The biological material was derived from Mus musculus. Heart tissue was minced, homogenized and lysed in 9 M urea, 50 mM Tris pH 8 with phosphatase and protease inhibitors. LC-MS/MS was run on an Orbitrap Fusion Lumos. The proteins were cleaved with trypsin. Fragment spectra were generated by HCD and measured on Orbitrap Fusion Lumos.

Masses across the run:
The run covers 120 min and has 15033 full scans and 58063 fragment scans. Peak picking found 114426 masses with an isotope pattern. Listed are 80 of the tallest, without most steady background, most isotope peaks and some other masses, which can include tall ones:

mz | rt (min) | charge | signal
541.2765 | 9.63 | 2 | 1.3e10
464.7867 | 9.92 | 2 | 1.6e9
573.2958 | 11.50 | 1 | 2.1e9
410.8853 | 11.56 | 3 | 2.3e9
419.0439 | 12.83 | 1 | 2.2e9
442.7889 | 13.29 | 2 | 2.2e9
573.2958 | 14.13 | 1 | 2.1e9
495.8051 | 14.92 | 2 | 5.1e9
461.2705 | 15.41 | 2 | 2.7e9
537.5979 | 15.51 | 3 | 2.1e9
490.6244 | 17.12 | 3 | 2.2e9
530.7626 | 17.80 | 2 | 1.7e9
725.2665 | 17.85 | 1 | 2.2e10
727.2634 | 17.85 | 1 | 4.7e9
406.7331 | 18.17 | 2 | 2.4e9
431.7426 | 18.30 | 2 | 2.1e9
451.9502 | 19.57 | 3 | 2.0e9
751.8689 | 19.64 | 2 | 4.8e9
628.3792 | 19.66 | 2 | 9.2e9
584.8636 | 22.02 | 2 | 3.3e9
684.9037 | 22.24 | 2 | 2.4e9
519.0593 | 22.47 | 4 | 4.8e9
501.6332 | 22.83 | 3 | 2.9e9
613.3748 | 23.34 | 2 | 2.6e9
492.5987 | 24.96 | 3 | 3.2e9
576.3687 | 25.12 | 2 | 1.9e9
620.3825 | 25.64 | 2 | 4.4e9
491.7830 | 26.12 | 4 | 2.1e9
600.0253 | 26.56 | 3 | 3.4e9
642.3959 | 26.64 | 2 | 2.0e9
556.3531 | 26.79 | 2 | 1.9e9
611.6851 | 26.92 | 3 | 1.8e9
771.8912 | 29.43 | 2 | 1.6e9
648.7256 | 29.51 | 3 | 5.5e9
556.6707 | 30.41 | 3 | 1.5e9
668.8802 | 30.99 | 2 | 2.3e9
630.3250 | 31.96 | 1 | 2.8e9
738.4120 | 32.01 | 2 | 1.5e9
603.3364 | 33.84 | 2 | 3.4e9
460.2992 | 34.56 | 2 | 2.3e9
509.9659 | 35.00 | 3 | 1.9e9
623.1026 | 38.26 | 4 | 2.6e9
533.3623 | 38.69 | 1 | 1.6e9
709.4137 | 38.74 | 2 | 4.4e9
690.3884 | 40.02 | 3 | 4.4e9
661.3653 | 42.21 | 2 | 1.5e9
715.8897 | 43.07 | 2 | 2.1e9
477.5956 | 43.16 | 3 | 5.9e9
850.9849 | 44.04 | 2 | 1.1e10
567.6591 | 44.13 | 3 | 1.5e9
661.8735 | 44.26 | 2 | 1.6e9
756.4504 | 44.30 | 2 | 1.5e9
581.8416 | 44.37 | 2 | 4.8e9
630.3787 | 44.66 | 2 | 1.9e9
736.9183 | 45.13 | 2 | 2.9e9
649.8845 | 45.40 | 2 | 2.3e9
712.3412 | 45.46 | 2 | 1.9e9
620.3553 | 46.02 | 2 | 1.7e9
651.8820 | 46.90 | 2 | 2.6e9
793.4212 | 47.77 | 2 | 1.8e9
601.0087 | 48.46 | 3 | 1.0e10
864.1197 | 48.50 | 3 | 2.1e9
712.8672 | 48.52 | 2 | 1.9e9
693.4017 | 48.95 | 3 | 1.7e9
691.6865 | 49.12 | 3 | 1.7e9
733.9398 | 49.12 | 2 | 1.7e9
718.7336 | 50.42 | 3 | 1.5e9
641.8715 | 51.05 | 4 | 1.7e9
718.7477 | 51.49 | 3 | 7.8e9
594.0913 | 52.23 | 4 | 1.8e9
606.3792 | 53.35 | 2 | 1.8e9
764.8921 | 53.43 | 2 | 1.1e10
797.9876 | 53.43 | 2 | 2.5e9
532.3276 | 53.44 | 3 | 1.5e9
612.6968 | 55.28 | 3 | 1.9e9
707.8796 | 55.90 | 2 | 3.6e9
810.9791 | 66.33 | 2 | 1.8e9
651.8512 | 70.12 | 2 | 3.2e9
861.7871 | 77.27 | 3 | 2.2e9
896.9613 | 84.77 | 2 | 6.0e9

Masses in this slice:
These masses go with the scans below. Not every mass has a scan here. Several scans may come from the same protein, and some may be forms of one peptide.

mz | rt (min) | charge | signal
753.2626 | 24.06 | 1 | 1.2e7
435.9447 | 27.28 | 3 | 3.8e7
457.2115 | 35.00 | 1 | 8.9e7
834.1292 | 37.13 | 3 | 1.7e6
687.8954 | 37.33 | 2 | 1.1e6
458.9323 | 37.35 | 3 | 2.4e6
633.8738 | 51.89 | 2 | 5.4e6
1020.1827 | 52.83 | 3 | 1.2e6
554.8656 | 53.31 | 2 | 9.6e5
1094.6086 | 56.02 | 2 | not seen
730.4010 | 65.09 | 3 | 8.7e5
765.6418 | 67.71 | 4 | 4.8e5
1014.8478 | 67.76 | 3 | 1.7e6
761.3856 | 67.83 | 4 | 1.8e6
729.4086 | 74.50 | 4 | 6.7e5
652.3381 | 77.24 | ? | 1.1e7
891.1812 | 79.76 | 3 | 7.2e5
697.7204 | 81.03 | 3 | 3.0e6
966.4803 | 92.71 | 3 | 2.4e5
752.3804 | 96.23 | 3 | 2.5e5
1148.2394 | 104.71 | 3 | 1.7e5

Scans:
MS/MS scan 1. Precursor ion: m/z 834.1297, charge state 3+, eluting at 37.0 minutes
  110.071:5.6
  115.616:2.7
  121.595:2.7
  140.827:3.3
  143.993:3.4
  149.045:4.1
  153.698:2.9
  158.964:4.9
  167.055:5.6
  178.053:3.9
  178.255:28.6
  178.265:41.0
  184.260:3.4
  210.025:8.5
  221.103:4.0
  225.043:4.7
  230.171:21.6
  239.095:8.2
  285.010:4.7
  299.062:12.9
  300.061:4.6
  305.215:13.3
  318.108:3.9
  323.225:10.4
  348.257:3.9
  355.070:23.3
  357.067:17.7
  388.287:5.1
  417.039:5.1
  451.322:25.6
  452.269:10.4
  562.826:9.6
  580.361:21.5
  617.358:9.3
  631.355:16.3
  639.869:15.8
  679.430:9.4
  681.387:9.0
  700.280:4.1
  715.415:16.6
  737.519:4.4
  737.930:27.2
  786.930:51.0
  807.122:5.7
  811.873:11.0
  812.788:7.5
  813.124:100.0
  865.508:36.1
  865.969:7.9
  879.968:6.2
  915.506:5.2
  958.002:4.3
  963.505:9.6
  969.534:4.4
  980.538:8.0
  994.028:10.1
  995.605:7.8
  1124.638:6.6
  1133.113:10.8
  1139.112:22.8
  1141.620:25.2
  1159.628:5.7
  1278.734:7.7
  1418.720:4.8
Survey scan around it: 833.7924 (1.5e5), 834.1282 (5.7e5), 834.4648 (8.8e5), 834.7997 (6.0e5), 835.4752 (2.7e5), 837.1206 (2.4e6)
Identified fragments: no assignments
ID: none found

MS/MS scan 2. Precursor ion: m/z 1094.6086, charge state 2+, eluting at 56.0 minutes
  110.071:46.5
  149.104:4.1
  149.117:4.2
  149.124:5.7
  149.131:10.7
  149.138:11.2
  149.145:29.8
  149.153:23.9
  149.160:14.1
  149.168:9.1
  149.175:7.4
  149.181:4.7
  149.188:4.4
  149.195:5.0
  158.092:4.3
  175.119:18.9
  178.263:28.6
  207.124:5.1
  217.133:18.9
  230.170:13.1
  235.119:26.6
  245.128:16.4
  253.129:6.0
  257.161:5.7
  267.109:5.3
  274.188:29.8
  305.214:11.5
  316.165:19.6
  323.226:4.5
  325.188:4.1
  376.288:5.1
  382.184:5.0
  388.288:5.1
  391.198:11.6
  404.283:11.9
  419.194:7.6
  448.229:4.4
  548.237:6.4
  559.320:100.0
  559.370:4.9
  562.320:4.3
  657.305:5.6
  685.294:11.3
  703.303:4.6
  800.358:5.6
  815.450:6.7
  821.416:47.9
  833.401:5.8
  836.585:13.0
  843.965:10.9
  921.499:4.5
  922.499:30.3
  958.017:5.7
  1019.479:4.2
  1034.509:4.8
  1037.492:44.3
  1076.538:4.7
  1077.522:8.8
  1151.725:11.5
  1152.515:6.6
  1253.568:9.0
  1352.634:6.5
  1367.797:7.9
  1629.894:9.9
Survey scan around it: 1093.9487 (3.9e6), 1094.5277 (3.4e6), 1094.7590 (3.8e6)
Identified fragments: y1-NH3 = 158.09 | y1 = 175.12 | y2-NH3 = 257.16 | y2 = 274.19 | whole tag = 305.21 | a1 = 376.29 | b1 = 404.28 | int(FDGV) = 419.19 | y5 = 559.32 | b9^2 = 815.45 | y7 = 821.42 | b2 = 836.59 | b10^2 = 843.97 | b12^2 = 958.02 | y9-H2O = 1019.48 | y9 = 1037.49 | b5 = 1151.73 | y10 = 1152.52 | y11 = 1253.57 | y12 = 1352.63 | b7 = 1367.80 | b9 = 1629.89
ID: (+304.21)-VK(+304.21)VTDTDFDGVEVR
Probability correct: 99%
Protein: Neutral cholesterol ester hydrolase 1 (Nceh1, Q8BLF1)

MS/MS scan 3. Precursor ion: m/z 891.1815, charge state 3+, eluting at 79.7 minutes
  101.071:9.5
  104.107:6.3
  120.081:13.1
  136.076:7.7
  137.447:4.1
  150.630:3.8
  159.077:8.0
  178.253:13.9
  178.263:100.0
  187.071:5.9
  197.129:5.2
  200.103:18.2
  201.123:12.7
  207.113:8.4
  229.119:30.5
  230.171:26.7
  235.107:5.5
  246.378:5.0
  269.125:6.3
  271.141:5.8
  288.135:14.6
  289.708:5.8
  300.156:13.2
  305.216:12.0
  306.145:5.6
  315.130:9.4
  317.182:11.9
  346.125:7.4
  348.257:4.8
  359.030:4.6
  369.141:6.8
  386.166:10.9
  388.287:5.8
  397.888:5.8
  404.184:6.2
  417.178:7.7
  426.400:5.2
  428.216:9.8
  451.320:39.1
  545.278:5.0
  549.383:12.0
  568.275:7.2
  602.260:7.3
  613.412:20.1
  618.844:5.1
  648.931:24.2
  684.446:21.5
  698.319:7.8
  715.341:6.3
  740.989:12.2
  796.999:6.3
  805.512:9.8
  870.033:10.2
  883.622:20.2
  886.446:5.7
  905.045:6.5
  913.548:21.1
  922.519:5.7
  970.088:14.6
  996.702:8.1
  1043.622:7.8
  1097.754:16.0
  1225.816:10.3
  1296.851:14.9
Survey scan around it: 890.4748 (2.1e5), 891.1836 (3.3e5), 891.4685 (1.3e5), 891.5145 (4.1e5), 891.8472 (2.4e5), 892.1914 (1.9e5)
Identified fragments: imm. Q = 101.07 | imm. F = 120.08 | int(AS) = 159.08 | int(DA) = 187.07 | int(AQ) = 200.10 | a2 = 201.12 | int(SF-CO) = 207.11 | b2 = 229.12 | int(SF) = 235.11 | int(AQA) = 271.14 | int(ASF-H2O) = 288.14 | b3 = 300.16 | whole tag = 305.22 | int(ASF) = 306.15 | int(DAQ) = 315.13 | int(SEE) = 346.13 | int(DAQA) = 386.17 | b4 = 428.22 | y1 = 451.32 | y4^2 = 549.38 | b6-H2O = 568.28 | y5^2 = 613.41 | y6^2 = 648.93 | y7^2 = 684.45 | b7-H2O = 715.34 | y8^2 = 740.99 | y9-NH3^2 = 797.00 | y9^2 = 805.51 | y10^2 = 870.03 | y2 = 883.62 | y11^2 = 913.55 | y12^2 = 970.09 | y3 = 996.70 | y13^2 = 1043.62 | y4 = 1097.75 | y5 = 1225.82 | y6 = 1296.85
ID: LDAQASFLSEELAAQTIK(+304.21)K(+304.21)
Probability correct: 99%
Protein: Inter-alpha-trypsin inhibitor heavy chain H1 (Itih1, Q61702)

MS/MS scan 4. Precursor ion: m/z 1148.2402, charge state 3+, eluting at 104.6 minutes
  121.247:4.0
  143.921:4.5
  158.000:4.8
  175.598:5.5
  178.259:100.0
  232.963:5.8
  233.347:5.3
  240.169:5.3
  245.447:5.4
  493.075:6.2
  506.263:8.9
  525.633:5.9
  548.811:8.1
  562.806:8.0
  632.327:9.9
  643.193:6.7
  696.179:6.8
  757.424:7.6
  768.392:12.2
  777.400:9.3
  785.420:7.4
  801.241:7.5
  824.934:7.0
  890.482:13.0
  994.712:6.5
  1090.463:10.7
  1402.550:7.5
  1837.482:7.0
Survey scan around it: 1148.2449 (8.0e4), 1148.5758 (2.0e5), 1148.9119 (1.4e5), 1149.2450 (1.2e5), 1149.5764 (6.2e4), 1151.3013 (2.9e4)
Identified fragments: b7^2 = 506.26 | b8^2 = 562.81 | a5 = 757.42 | b5-NH3 = 768.39 | b13^2 = 777.40 | b5 = 785.42 | b14-H2O^2 = 824.93 | b15^2 = 890.48 | y10 = 1090.46
ID: (+304.21)-AQGSHPELSSPASILIMLTDGEPTEGETDR
Probability correct: 60%
Protein: Inter-alpha-trypsin inhibitor heavy chain H1 (Itih1, Q61702), if the peptide is right

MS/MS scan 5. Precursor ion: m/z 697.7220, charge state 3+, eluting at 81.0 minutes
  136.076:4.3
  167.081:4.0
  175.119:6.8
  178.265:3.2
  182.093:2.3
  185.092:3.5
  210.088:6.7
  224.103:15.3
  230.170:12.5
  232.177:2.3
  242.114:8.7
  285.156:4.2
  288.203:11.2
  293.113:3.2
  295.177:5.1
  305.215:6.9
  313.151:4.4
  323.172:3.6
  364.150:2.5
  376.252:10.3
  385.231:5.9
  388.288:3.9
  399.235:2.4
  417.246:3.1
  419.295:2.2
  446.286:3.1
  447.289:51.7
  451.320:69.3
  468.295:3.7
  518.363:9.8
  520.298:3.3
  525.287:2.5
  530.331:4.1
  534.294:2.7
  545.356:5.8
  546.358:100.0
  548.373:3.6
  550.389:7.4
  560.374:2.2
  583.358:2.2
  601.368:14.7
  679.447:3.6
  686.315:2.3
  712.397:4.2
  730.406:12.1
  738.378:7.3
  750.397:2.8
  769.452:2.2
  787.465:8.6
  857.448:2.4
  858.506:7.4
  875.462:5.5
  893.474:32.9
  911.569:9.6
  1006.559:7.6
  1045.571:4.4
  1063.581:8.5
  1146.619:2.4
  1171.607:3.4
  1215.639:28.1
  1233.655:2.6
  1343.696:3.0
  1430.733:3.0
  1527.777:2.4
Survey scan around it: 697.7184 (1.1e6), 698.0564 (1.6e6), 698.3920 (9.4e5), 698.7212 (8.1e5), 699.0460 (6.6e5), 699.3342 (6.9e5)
Identified fragments: y1 = 175.12 | whole tag = 305.22 | y8-H2O^2 = 447.29 | b4 = 738.38 | y8 = 911.57
ID: (+304.21)-SMSQLAEEPSLLVQVR
Probability correct: 60%
Protein: Schlafen family member 5 (Slfn5, Q8CBA2), if the peptide is right

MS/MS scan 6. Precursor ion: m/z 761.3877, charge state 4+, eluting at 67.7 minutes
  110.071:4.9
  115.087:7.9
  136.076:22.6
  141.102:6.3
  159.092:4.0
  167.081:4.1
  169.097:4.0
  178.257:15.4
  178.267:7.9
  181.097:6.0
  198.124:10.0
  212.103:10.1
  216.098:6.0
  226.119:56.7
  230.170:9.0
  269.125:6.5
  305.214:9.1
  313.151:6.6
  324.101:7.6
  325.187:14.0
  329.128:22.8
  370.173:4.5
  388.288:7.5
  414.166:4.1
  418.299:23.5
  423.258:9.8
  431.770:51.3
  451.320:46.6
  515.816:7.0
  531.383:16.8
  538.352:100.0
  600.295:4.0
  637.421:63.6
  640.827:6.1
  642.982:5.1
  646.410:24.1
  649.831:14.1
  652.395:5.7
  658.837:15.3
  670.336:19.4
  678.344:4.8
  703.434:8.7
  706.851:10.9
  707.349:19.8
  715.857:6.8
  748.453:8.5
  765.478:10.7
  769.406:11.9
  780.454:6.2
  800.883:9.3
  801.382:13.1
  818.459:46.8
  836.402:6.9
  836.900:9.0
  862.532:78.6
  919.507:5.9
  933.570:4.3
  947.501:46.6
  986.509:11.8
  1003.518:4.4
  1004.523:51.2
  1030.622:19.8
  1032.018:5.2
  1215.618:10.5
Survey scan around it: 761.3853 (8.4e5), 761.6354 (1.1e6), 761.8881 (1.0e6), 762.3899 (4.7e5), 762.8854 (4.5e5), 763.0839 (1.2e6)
Identified fragments: imm. Y = 136.08 | int(PA-CO) = 141.10 | int(PA) = 169.10 | int(PQ-CO) = 198.12 | int(PN) = 212.10 | int(NT) = 216.10 | int(PQ) = 226.12 | int(GPN) = 269.13 | whole tag = 305.21 | int(PNT) = 313.15 | int(YC(+57.02)) = 324.10 | int(PQV) = 325.19 | int(C(+57.02)PA) = 329.13 | int(GPNT) = 370.17 | b1 = 418.30 | y5-NH3^2 = 423.26 | y5^2 = 431.77 | y1 = 451.32 | y7^2 = 515.82 | b2 = 531.38 | y2 = 538.35 | y3 = 637.42 | b3 = 646.41 | b4 = 703.43 | y4-NH3 = 748.45 | y4 = 765.48 | b5 = 818.46 | y5 = 862.53 | a6 = 919.51 | y6 = 933.57 | b6 = 947.50 | b7-H2O = 986.51 | b7 = 1004.52 | y7 = 1030.62 | b9 = 1215.62
ID: (+304.21)-LLDGDEGPNTGGMGAYC(+57.02)PAPQVSK(+304.21)
Probability correct: 99%
Protein: Trifunctional purine biosynthetic protein adenosine-3 (Gart, Q64737)

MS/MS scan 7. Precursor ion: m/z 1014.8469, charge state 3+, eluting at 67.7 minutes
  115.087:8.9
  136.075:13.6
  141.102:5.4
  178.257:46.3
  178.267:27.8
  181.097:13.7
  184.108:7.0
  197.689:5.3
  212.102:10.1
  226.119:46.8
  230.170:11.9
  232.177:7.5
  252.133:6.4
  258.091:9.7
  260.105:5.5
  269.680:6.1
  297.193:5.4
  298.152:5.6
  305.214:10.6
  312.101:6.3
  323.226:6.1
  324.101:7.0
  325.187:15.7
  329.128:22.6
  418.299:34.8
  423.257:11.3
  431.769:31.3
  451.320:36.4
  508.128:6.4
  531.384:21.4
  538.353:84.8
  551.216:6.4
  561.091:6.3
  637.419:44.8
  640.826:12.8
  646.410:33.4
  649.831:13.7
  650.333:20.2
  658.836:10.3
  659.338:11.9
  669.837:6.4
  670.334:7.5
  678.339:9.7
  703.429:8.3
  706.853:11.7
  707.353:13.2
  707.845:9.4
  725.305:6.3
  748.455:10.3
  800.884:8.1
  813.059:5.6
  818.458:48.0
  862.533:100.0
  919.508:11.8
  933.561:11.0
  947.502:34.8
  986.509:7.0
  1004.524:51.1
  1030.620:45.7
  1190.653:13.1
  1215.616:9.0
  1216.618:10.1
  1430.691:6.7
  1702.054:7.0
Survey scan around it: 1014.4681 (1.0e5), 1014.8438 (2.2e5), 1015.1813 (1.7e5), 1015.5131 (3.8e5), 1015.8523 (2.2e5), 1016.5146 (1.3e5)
Same neutral mass as scan 6, at another charge and at about the same time. Shared peaks include that scan's b9, y1, y2, y3, y5, y5^2, y6 and y7.
Identified fragments: imm. Y = 136.08 | int(PN-CO) = 184.11 | int(PN) = 212.10 | int(PQ) = 226.12 | int(C(+57.02)P) = 258.09 | int(MGA) = 260.11 | y2^2 = 269.68 | whole tag = 305.21 | int(YC(+57.02)) = 324.10 | int(PQV) = 325.19 | int(C(+57.02)PA) = 329.13 | b1 = 418.30 | y5-NH3^2 = 423.26 | y5^2 = 431.77 | y1 = 451.32 | b2 = 531.38 | y2 = 538.35 | y3 = 637.42 | b3 = 646.41 | b4 = 703.43 | y4-NH3 = 748.46 | b5 = 818.46 | y5 = 862.53 | a6 = 919.51 | y6 = 933.56 | b6 = 947.50 | b7-H2O = 986.51 | b7 = 1004.52 | y7 = 1030.62 | y8 = 1190.65 | b9 = 1215.62 | b9 isotope = 1216.62
ID: (+304.21)-LLDGDEGPNTGGMGAYC(+57.02)PAPQVSK(+304.21)
Probability correct: 99%
Protein: Trifunctional purine biosynthetic protein adenosine-3 (Gart, Q64737)

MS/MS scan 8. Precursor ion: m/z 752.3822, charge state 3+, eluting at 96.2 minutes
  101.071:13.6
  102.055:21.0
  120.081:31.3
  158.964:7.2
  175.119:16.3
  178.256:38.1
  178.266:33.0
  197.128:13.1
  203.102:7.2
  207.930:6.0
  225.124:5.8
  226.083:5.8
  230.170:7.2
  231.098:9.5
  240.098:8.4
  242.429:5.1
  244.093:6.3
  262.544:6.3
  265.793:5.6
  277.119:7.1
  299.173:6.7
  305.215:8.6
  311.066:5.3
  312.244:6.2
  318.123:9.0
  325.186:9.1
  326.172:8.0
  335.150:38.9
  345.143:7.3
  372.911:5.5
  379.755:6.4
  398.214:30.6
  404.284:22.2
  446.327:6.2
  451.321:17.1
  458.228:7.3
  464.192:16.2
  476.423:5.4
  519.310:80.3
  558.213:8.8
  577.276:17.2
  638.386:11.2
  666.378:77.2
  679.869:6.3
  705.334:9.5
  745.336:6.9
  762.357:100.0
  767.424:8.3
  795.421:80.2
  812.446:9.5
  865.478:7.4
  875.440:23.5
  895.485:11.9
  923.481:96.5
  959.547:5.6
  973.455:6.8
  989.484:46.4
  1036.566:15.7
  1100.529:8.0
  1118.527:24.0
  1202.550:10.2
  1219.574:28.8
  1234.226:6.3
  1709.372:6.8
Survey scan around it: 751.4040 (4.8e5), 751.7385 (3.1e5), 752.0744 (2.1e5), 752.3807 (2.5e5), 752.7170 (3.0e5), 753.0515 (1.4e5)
Identified fragments: imm. Q = 101.07 | imm. E = 102.06 | imm. F = 120.08 | y1 = 175.12 | int(TE-CO) = 203.10 | int(EN-H2O) = 226.08 | int(TE) = 231.10 | int(EN) = 244.09 | int(FE) = 277.12 | int(LGQ) = 299.17 | whole tag = 305.22 | y2-NH3 = 318.12 | y2 = 335.15 | int(TEN) = 345.14 | b1 = 404.28 | int(LTEN) = 458.23 | y3 = 464.19 | b2 = 519.31 | y4 = 577.28 | a3 = 638.39 | b3 = 666.38 | y5 = 705.33 | y6-NH3 = 745.34 | y6 = 762.36 | a4 = 767.42 | b4 = 795.42 | y7 = 875.44 | a5 = 895.49 | b5 = 923.48 | y8 = 989.48 | b6 = 1036.57 | y9 = 1118.53 | y10-NH3 = 1202.55 | y10 = 1219.57
ID: (+304.21)-VDFEQLTENLGQLEC(+57.02)R
Probability correct: 99%
Protein: FH1/FH2 domain-containing protein 1 (Fhod1, Q6P9Q4)

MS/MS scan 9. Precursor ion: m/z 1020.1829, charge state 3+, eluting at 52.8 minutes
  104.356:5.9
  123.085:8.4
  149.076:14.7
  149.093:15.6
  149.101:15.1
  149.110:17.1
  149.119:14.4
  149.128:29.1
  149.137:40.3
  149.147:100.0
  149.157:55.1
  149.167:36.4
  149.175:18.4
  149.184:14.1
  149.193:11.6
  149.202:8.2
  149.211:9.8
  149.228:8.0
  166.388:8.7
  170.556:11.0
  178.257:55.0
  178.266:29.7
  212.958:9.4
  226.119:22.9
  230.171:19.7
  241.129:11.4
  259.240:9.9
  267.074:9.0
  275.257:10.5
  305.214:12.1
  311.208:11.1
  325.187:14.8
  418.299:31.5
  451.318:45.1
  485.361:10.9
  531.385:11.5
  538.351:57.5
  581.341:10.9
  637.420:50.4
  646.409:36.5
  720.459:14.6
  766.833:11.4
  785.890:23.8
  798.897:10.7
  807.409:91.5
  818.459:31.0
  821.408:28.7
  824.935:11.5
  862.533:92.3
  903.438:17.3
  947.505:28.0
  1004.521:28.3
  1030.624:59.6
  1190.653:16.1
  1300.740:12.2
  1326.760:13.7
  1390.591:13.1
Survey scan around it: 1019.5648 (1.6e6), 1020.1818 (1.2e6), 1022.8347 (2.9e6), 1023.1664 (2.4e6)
Compared with scan 6, this peptide measures about 16.01 Da heavier. The peaks in common include that scan's b5, b6, b7, y1, y2, y3, y5 and y7.
Identified fragments: whole tag = 305.21 | int(PQV) = 325.19 | b1 = 418.30 | y1 = 451.32 | b2 = 531.39 | y2 = 538.35 | y3 = 637.42 | b3 = 646.41 | b5 = 818.46 | y5 = 862.53 | b6 = 947.51 | b7 = 1004.52 | y7 = 1030.62 | y8 = 1190.65
ID: (+304.21)-LLDGDEGPNTGGM(+15.99)GAYC(+57.02)PAPQVSK(+304.21)
Probability correct: 90%
Protein: Trifunctional purine biosynthetic protein adenosine-3 (Gart, Q64737)

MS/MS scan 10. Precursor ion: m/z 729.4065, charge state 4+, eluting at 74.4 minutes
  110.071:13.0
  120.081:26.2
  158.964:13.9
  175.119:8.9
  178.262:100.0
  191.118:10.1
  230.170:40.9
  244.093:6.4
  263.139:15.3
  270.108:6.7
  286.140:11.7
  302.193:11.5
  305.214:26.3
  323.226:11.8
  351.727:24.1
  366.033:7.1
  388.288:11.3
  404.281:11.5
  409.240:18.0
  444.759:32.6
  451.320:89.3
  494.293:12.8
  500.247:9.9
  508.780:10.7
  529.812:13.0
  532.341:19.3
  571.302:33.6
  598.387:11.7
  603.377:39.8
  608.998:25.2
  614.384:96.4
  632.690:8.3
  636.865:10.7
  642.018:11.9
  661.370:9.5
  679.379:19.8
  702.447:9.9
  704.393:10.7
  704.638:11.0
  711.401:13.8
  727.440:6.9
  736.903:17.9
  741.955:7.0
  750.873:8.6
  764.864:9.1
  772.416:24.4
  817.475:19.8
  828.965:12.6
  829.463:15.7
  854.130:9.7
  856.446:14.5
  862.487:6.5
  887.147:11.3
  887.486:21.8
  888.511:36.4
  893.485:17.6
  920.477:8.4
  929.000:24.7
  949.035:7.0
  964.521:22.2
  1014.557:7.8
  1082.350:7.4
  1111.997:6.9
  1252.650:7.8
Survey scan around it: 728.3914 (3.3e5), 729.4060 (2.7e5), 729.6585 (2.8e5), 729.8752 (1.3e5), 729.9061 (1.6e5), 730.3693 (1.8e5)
Identified fragments: imm. H = 110.07 | y1 = 175.12 | int(AVD) = 286.14 | whole tag = 305.21 | b1 = 404.28 | b2 = 532.34 | b3 = 603.38 | y7^2 = 636.87 | b4 = 702.45 | y9^2 = 736.90 | y10^2 = 772.42 | b5 = 817.48 | y11^2 = 828.97 | y11^2 isotope = 829.46 | b6 = 888.51 | y12^2 = 893.49 | y13-NH3^2 = 920.48 | y13^2 = 929.00 | y14^2 = 964.52
ID: (+304.21)-VQAVDAVAAELAAEHYHDIK(+304.21)R
Probability correct: 99%
Protein: Spectrin beta chain (Sptbn2, Q68FG2)

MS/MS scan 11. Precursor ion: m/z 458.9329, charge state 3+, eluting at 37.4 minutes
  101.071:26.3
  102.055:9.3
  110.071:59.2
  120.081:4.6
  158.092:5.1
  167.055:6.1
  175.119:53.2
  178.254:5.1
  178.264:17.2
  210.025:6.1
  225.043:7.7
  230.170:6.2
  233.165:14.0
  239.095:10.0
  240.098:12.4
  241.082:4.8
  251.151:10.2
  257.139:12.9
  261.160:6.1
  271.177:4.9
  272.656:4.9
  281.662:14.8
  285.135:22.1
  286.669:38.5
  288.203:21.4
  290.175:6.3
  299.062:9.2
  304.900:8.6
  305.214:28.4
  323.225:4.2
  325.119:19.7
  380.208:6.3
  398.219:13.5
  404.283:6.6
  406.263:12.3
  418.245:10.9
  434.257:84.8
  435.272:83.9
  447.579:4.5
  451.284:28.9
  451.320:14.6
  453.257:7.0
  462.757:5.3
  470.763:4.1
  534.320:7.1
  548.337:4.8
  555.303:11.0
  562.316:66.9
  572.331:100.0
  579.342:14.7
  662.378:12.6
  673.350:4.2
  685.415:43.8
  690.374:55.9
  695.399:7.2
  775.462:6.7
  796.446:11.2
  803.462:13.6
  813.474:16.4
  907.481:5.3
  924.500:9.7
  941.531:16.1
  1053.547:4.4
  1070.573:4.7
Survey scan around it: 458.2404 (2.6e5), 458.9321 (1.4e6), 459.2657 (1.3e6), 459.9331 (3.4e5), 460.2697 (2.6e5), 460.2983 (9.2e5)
Identified fragments: imm. Q = 101.07 | imm. E = 102.06 | imm. H = 110.07 | imm. F = 120.08 | y1-NH3 = 158.09 | y1 = 175.12 | int(FI-CO) = 233.17 | int(LH) = 251.15 | int(HF-CO) = 257.14 | int(FI) = 261.16 | y2-NH3 = 271.18 | int(HF) = 285.14 | y4^2 = 286.67 | y2 = 288.20 | whole tag = 305.21 | int(LHF) = 398.22 | a1 = 406.26 | y3-NH3 = 418.25 | b1 = 434.26 | y3 = 435.27 | prec-NH3^3 = 453.26 | y7-NH3^2 = 462.76 | b5^2 = 470.76 | a2 = 534.32 | y4-NH3 = 555.30 | b2 = 562.32 | y4 = 572.33 | a3 = 662.38 | b3-NH3 = 673.35 | y5 = 685.42 | b3 = 690.37 | a4 = 775.46 | y6-NH3 = 796.45 | b4 = 803.46 | y6 = 813.47 | y7-NH3 = 924.50 | y7 = 941.53
ID: (+304.21)-EQQLHFIR
Probability correct: 99%
Protein: Choline/ethanolamine kinase (Chkb, O55229)

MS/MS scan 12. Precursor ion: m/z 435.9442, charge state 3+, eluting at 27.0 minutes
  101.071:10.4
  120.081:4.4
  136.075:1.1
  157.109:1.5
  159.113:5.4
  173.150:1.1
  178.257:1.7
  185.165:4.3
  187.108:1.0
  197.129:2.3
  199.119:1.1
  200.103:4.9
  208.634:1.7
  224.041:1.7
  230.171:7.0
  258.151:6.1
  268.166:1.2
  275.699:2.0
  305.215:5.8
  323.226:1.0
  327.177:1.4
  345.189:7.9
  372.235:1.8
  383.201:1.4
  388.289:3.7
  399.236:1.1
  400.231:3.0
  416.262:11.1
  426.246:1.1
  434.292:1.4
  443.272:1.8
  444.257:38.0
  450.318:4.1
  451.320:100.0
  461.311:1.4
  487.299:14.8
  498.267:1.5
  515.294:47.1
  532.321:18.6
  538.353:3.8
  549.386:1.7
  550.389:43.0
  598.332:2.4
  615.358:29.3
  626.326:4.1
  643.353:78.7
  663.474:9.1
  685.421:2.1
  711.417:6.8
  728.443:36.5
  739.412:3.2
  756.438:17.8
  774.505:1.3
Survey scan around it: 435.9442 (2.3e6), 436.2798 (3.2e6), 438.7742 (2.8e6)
Identified fragments: y2^2 = 275.70 | whole tag = 305.22 | y1-NH3 = 434.29 | y1 = 451.32 | y2 = 550.39 | a4 = 615.36 | b4 = 643.35 | y3 = 663.47 | a5 = 728.44 | b5 = 756.44
ID: (+304.21)-GHSGLVK(+304.21)
Probability correct: 70%
Protein: Protein HIRA (Hira, Q61666), if the peptide is right

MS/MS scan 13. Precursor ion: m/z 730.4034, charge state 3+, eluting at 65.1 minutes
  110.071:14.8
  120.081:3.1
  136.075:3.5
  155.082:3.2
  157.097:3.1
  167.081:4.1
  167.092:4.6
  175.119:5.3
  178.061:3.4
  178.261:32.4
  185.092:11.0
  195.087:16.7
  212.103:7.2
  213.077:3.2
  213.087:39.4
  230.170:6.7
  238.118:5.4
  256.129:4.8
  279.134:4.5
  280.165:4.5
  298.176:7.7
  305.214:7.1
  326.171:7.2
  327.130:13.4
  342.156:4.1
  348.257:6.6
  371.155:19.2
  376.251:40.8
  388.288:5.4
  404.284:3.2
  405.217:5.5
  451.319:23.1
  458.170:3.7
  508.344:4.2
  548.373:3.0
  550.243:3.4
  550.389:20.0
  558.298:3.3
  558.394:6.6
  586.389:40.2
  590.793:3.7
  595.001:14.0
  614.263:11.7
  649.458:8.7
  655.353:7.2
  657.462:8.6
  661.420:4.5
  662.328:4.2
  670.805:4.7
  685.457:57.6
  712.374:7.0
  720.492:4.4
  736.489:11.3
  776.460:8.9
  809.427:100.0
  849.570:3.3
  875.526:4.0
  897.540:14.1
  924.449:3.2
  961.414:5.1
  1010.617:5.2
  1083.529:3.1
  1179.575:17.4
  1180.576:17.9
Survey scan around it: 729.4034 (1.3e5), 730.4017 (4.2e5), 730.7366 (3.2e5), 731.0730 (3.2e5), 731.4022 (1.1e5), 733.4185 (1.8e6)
Identified fragments: int(PG) = 155.08 | int(PS-CO) = 157.10 | int(PS-H2O) = 167.08 | y1 = 175.12 | int(PS) = 185.09 | int(GPG) = 212.10 | int(PD) = 213.09 | int(PSA-H2O) = 238.12 | int(PSA) = 256.13 | int(IPS-H2O) = 280.17 | int(IPS) = 298.18 | whole tag = 305.21 | int(PDI) = 326.17 | a1 = 348.26 | int(PSAD) = 371.16 | b1 = 376.25 | y9^2 = 405.22 | y6 = 558.30 | a3 = 558.39 | b3 = 586.39 | y7 = 655.35 | a4 = 657.46 | b4 = 685.46 | y8 = 712.37 | y9 = 809.43 | b6 = 897.54 | y10 = 924.45 | b7 = 1010.62 | y13 = 1179.58 | y13 isotope = 1180.58
ID: (+304.21)-APLVPDIPSADPGPGPAASR
Probability correct: 99%
Protein: N-terminal EF-hand calcium-binding protein 2 (Necab2, Q91ZP9)

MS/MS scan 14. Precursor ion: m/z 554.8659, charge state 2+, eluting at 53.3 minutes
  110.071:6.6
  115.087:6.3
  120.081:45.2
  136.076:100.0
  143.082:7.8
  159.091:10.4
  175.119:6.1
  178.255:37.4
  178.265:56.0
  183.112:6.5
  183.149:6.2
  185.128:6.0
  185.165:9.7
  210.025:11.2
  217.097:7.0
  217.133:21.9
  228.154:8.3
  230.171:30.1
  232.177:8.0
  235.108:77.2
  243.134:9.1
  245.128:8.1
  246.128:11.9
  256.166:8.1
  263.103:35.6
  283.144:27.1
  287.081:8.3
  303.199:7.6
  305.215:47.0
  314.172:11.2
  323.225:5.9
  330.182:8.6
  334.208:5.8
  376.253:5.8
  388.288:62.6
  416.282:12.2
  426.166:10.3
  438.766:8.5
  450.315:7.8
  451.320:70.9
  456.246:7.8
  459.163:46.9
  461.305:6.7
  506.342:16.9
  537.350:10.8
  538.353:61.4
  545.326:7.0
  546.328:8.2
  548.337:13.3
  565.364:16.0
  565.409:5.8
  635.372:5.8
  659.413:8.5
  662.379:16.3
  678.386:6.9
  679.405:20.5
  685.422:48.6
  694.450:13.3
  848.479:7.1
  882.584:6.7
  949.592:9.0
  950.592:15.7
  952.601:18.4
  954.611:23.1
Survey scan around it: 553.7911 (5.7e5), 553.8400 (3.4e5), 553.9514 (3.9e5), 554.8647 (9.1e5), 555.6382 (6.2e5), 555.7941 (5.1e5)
Identified fragments: no assignments
ID: no reliable match

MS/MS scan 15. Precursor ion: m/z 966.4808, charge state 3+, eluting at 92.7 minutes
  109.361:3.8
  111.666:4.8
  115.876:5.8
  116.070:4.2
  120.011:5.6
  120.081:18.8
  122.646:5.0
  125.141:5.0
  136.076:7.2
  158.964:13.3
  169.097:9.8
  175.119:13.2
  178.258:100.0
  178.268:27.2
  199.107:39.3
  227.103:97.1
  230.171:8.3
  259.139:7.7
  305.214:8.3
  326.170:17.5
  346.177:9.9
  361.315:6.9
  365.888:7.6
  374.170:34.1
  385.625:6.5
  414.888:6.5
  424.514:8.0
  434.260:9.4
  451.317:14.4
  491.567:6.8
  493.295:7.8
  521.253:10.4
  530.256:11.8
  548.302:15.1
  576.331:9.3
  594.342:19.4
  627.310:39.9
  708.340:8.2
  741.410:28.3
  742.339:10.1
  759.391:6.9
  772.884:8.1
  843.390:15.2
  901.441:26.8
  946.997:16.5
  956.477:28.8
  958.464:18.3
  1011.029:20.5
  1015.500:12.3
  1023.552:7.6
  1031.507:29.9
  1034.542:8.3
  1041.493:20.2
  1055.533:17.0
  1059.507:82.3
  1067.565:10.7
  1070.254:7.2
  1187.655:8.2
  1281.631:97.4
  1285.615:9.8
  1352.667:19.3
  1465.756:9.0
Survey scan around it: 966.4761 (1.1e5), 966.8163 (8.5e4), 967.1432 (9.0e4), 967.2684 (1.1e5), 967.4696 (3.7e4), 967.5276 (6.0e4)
Identified fragments: imm. F = 120.08 | imm. Y = 136.08 | int(AP) = 169.10 | y1 = 175.12 | int(TP) = 199.11 | int(PE) = 227.10 | y2-NH3 = 259.14 | whole tag = 305.21 | int(PEV) = 326.17 | int(PEF) = 374.17 | b2 = 493.30 | b3-H2O = 576.33 | b3 = 594.34 | y5 = 627.31 | b4 = 741.41 | y6 = 742.34 | y7 = 843.39 | b5 = 901.44 | y8 = 956.48 | b6 = 958.46 | b7-H2O = 1041.49 | y9 = 1055.53 | b7 = 1059.51 | y11 = 1281.63 | b9 = 1285.62 | y12 = 1352.67 | y13 = 1465.76
ID: (+304.21)-TSTFC(+57.02)GTPEFLAPEVLTDTSYTR
Probability correct: 99%
Protein: Serine/threonine-protein kinase N1 (Pkn1, P70268)

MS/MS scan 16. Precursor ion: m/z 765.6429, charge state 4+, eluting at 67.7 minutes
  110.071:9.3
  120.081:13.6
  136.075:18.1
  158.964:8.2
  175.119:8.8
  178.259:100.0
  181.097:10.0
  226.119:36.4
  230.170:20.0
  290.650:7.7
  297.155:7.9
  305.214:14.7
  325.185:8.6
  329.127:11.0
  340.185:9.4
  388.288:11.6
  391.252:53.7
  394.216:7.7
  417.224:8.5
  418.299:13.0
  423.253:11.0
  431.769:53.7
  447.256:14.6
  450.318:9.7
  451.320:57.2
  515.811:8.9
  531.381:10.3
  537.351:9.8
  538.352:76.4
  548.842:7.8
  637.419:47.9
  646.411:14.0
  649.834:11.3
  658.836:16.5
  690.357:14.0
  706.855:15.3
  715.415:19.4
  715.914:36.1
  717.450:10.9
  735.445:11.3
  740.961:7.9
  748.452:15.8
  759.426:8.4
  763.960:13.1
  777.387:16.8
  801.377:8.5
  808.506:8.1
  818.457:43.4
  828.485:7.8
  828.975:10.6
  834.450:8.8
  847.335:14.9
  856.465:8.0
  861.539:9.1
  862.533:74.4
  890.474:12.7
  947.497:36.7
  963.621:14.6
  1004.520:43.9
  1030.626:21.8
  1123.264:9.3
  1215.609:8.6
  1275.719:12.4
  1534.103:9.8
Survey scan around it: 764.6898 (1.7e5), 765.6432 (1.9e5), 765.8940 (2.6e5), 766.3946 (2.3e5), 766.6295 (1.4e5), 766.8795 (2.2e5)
Identified fragments: imm. Y = 136.08 | int(PQ) = 226.12 | int(APQ) = 297.16 | whole tag = 305.21 | int(PQV) = 325.19 | int(C(+57.02)PA) = 329.13 | b1 = 418.30 | y5-NH3^2 = 423.25 | y5^2 = 431.77 | y1 = 451.32 | y7^2 = 515.81 | b2 = 531.38 | y2 = 538.35 | y3 = 637.42 | b3 = 646.41 | y4-NH3 = 748.45 | b5 = 818.46 | y5 = 862.53 | b6 = 947.50 | b7 = 1004.52 | y7 = 1030.63 | b9 = 1215.61
ID: (+304.21)-LLDGDEGPNTGGM(+15.99)GAYC(+57.02)PAPQVSK(+304.21) with an M+1 precursor
Probability correct: 90%
Protein: Trifunctional purine biosynthetic protein adenosine-3 (Gart, Q64737)

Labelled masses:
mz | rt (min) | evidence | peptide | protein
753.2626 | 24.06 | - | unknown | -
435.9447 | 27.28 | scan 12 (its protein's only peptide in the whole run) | (+304.21)-GHSGLVK(+304.21) (uncertain) | Hira, if the peptide is right (rests on one peptide)
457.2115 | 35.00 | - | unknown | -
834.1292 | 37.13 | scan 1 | unknown | -
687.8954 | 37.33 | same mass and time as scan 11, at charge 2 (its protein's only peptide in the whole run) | (+304.21)-EQQLHFIR | Chkb (rests on one peptide)
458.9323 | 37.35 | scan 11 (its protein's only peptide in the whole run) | (+304.21)-EQQLHFIR | Chkb (rests on one peptide)
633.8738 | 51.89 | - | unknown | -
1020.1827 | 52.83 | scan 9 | (+304.21)-LLDGDEGPNTGGM(+15.99)GAYC(+57.02)PAPQVSK(+304.21) | Gart
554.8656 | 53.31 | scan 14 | unknown | -
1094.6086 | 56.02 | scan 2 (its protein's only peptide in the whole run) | (+304.21)-VK(+304.21)VTDTDFDGVEVR | Nceh1 (rests on one peptide)
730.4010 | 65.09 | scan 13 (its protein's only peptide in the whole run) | (+304.21)-APLVPDIPSADPGPGPAASR | Necab2 (rests on one peptide)
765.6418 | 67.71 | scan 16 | (+304.21)-LLDGDEGPNTGGM(+15.99)GAYC(+57.02)PAPQVSK(+304.21) with an M+1 precursor | Gart
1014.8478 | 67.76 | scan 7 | (+304.21)-LLDGDEGPNTGGMGAYC(+57.02)PAPQVSK(+304.21) | Gart
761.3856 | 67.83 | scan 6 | (+304.21)-LLDGDEGPNTGGMGAYC(+57.02)PAPQVSK(+304.21) | Gart
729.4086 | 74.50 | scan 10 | (+304.21)-VQAVDAVAAELAAEHYHDIK(+304.21)R | Sptbn2
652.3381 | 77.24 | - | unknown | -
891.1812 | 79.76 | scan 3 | LDAQASFLSEELAAQTIK(+304.21)K(+304.21) | Itih1
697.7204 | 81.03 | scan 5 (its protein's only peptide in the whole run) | (+304.21)-SMSQLAEEPSLLVQVR (uncertain) | Slfn5, if the peptide is right (rests on one peptide)
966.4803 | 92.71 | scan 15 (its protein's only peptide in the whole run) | (+304.21)-TSTFC(+57.02)GTPEFLAPEVLTDTSYTR | Pkn1 (rests on one peptide)
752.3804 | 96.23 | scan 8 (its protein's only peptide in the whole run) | (+304.21)-VDFEQLTENLGQLEC(+57.02)R | Fhod1 (rests on one peptide)
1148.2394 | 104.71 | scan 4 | (+304.21)-AQGSHPELSSPASILIMLTDGEPTEGETDR (uncertain) | Itih1, if the peptide is right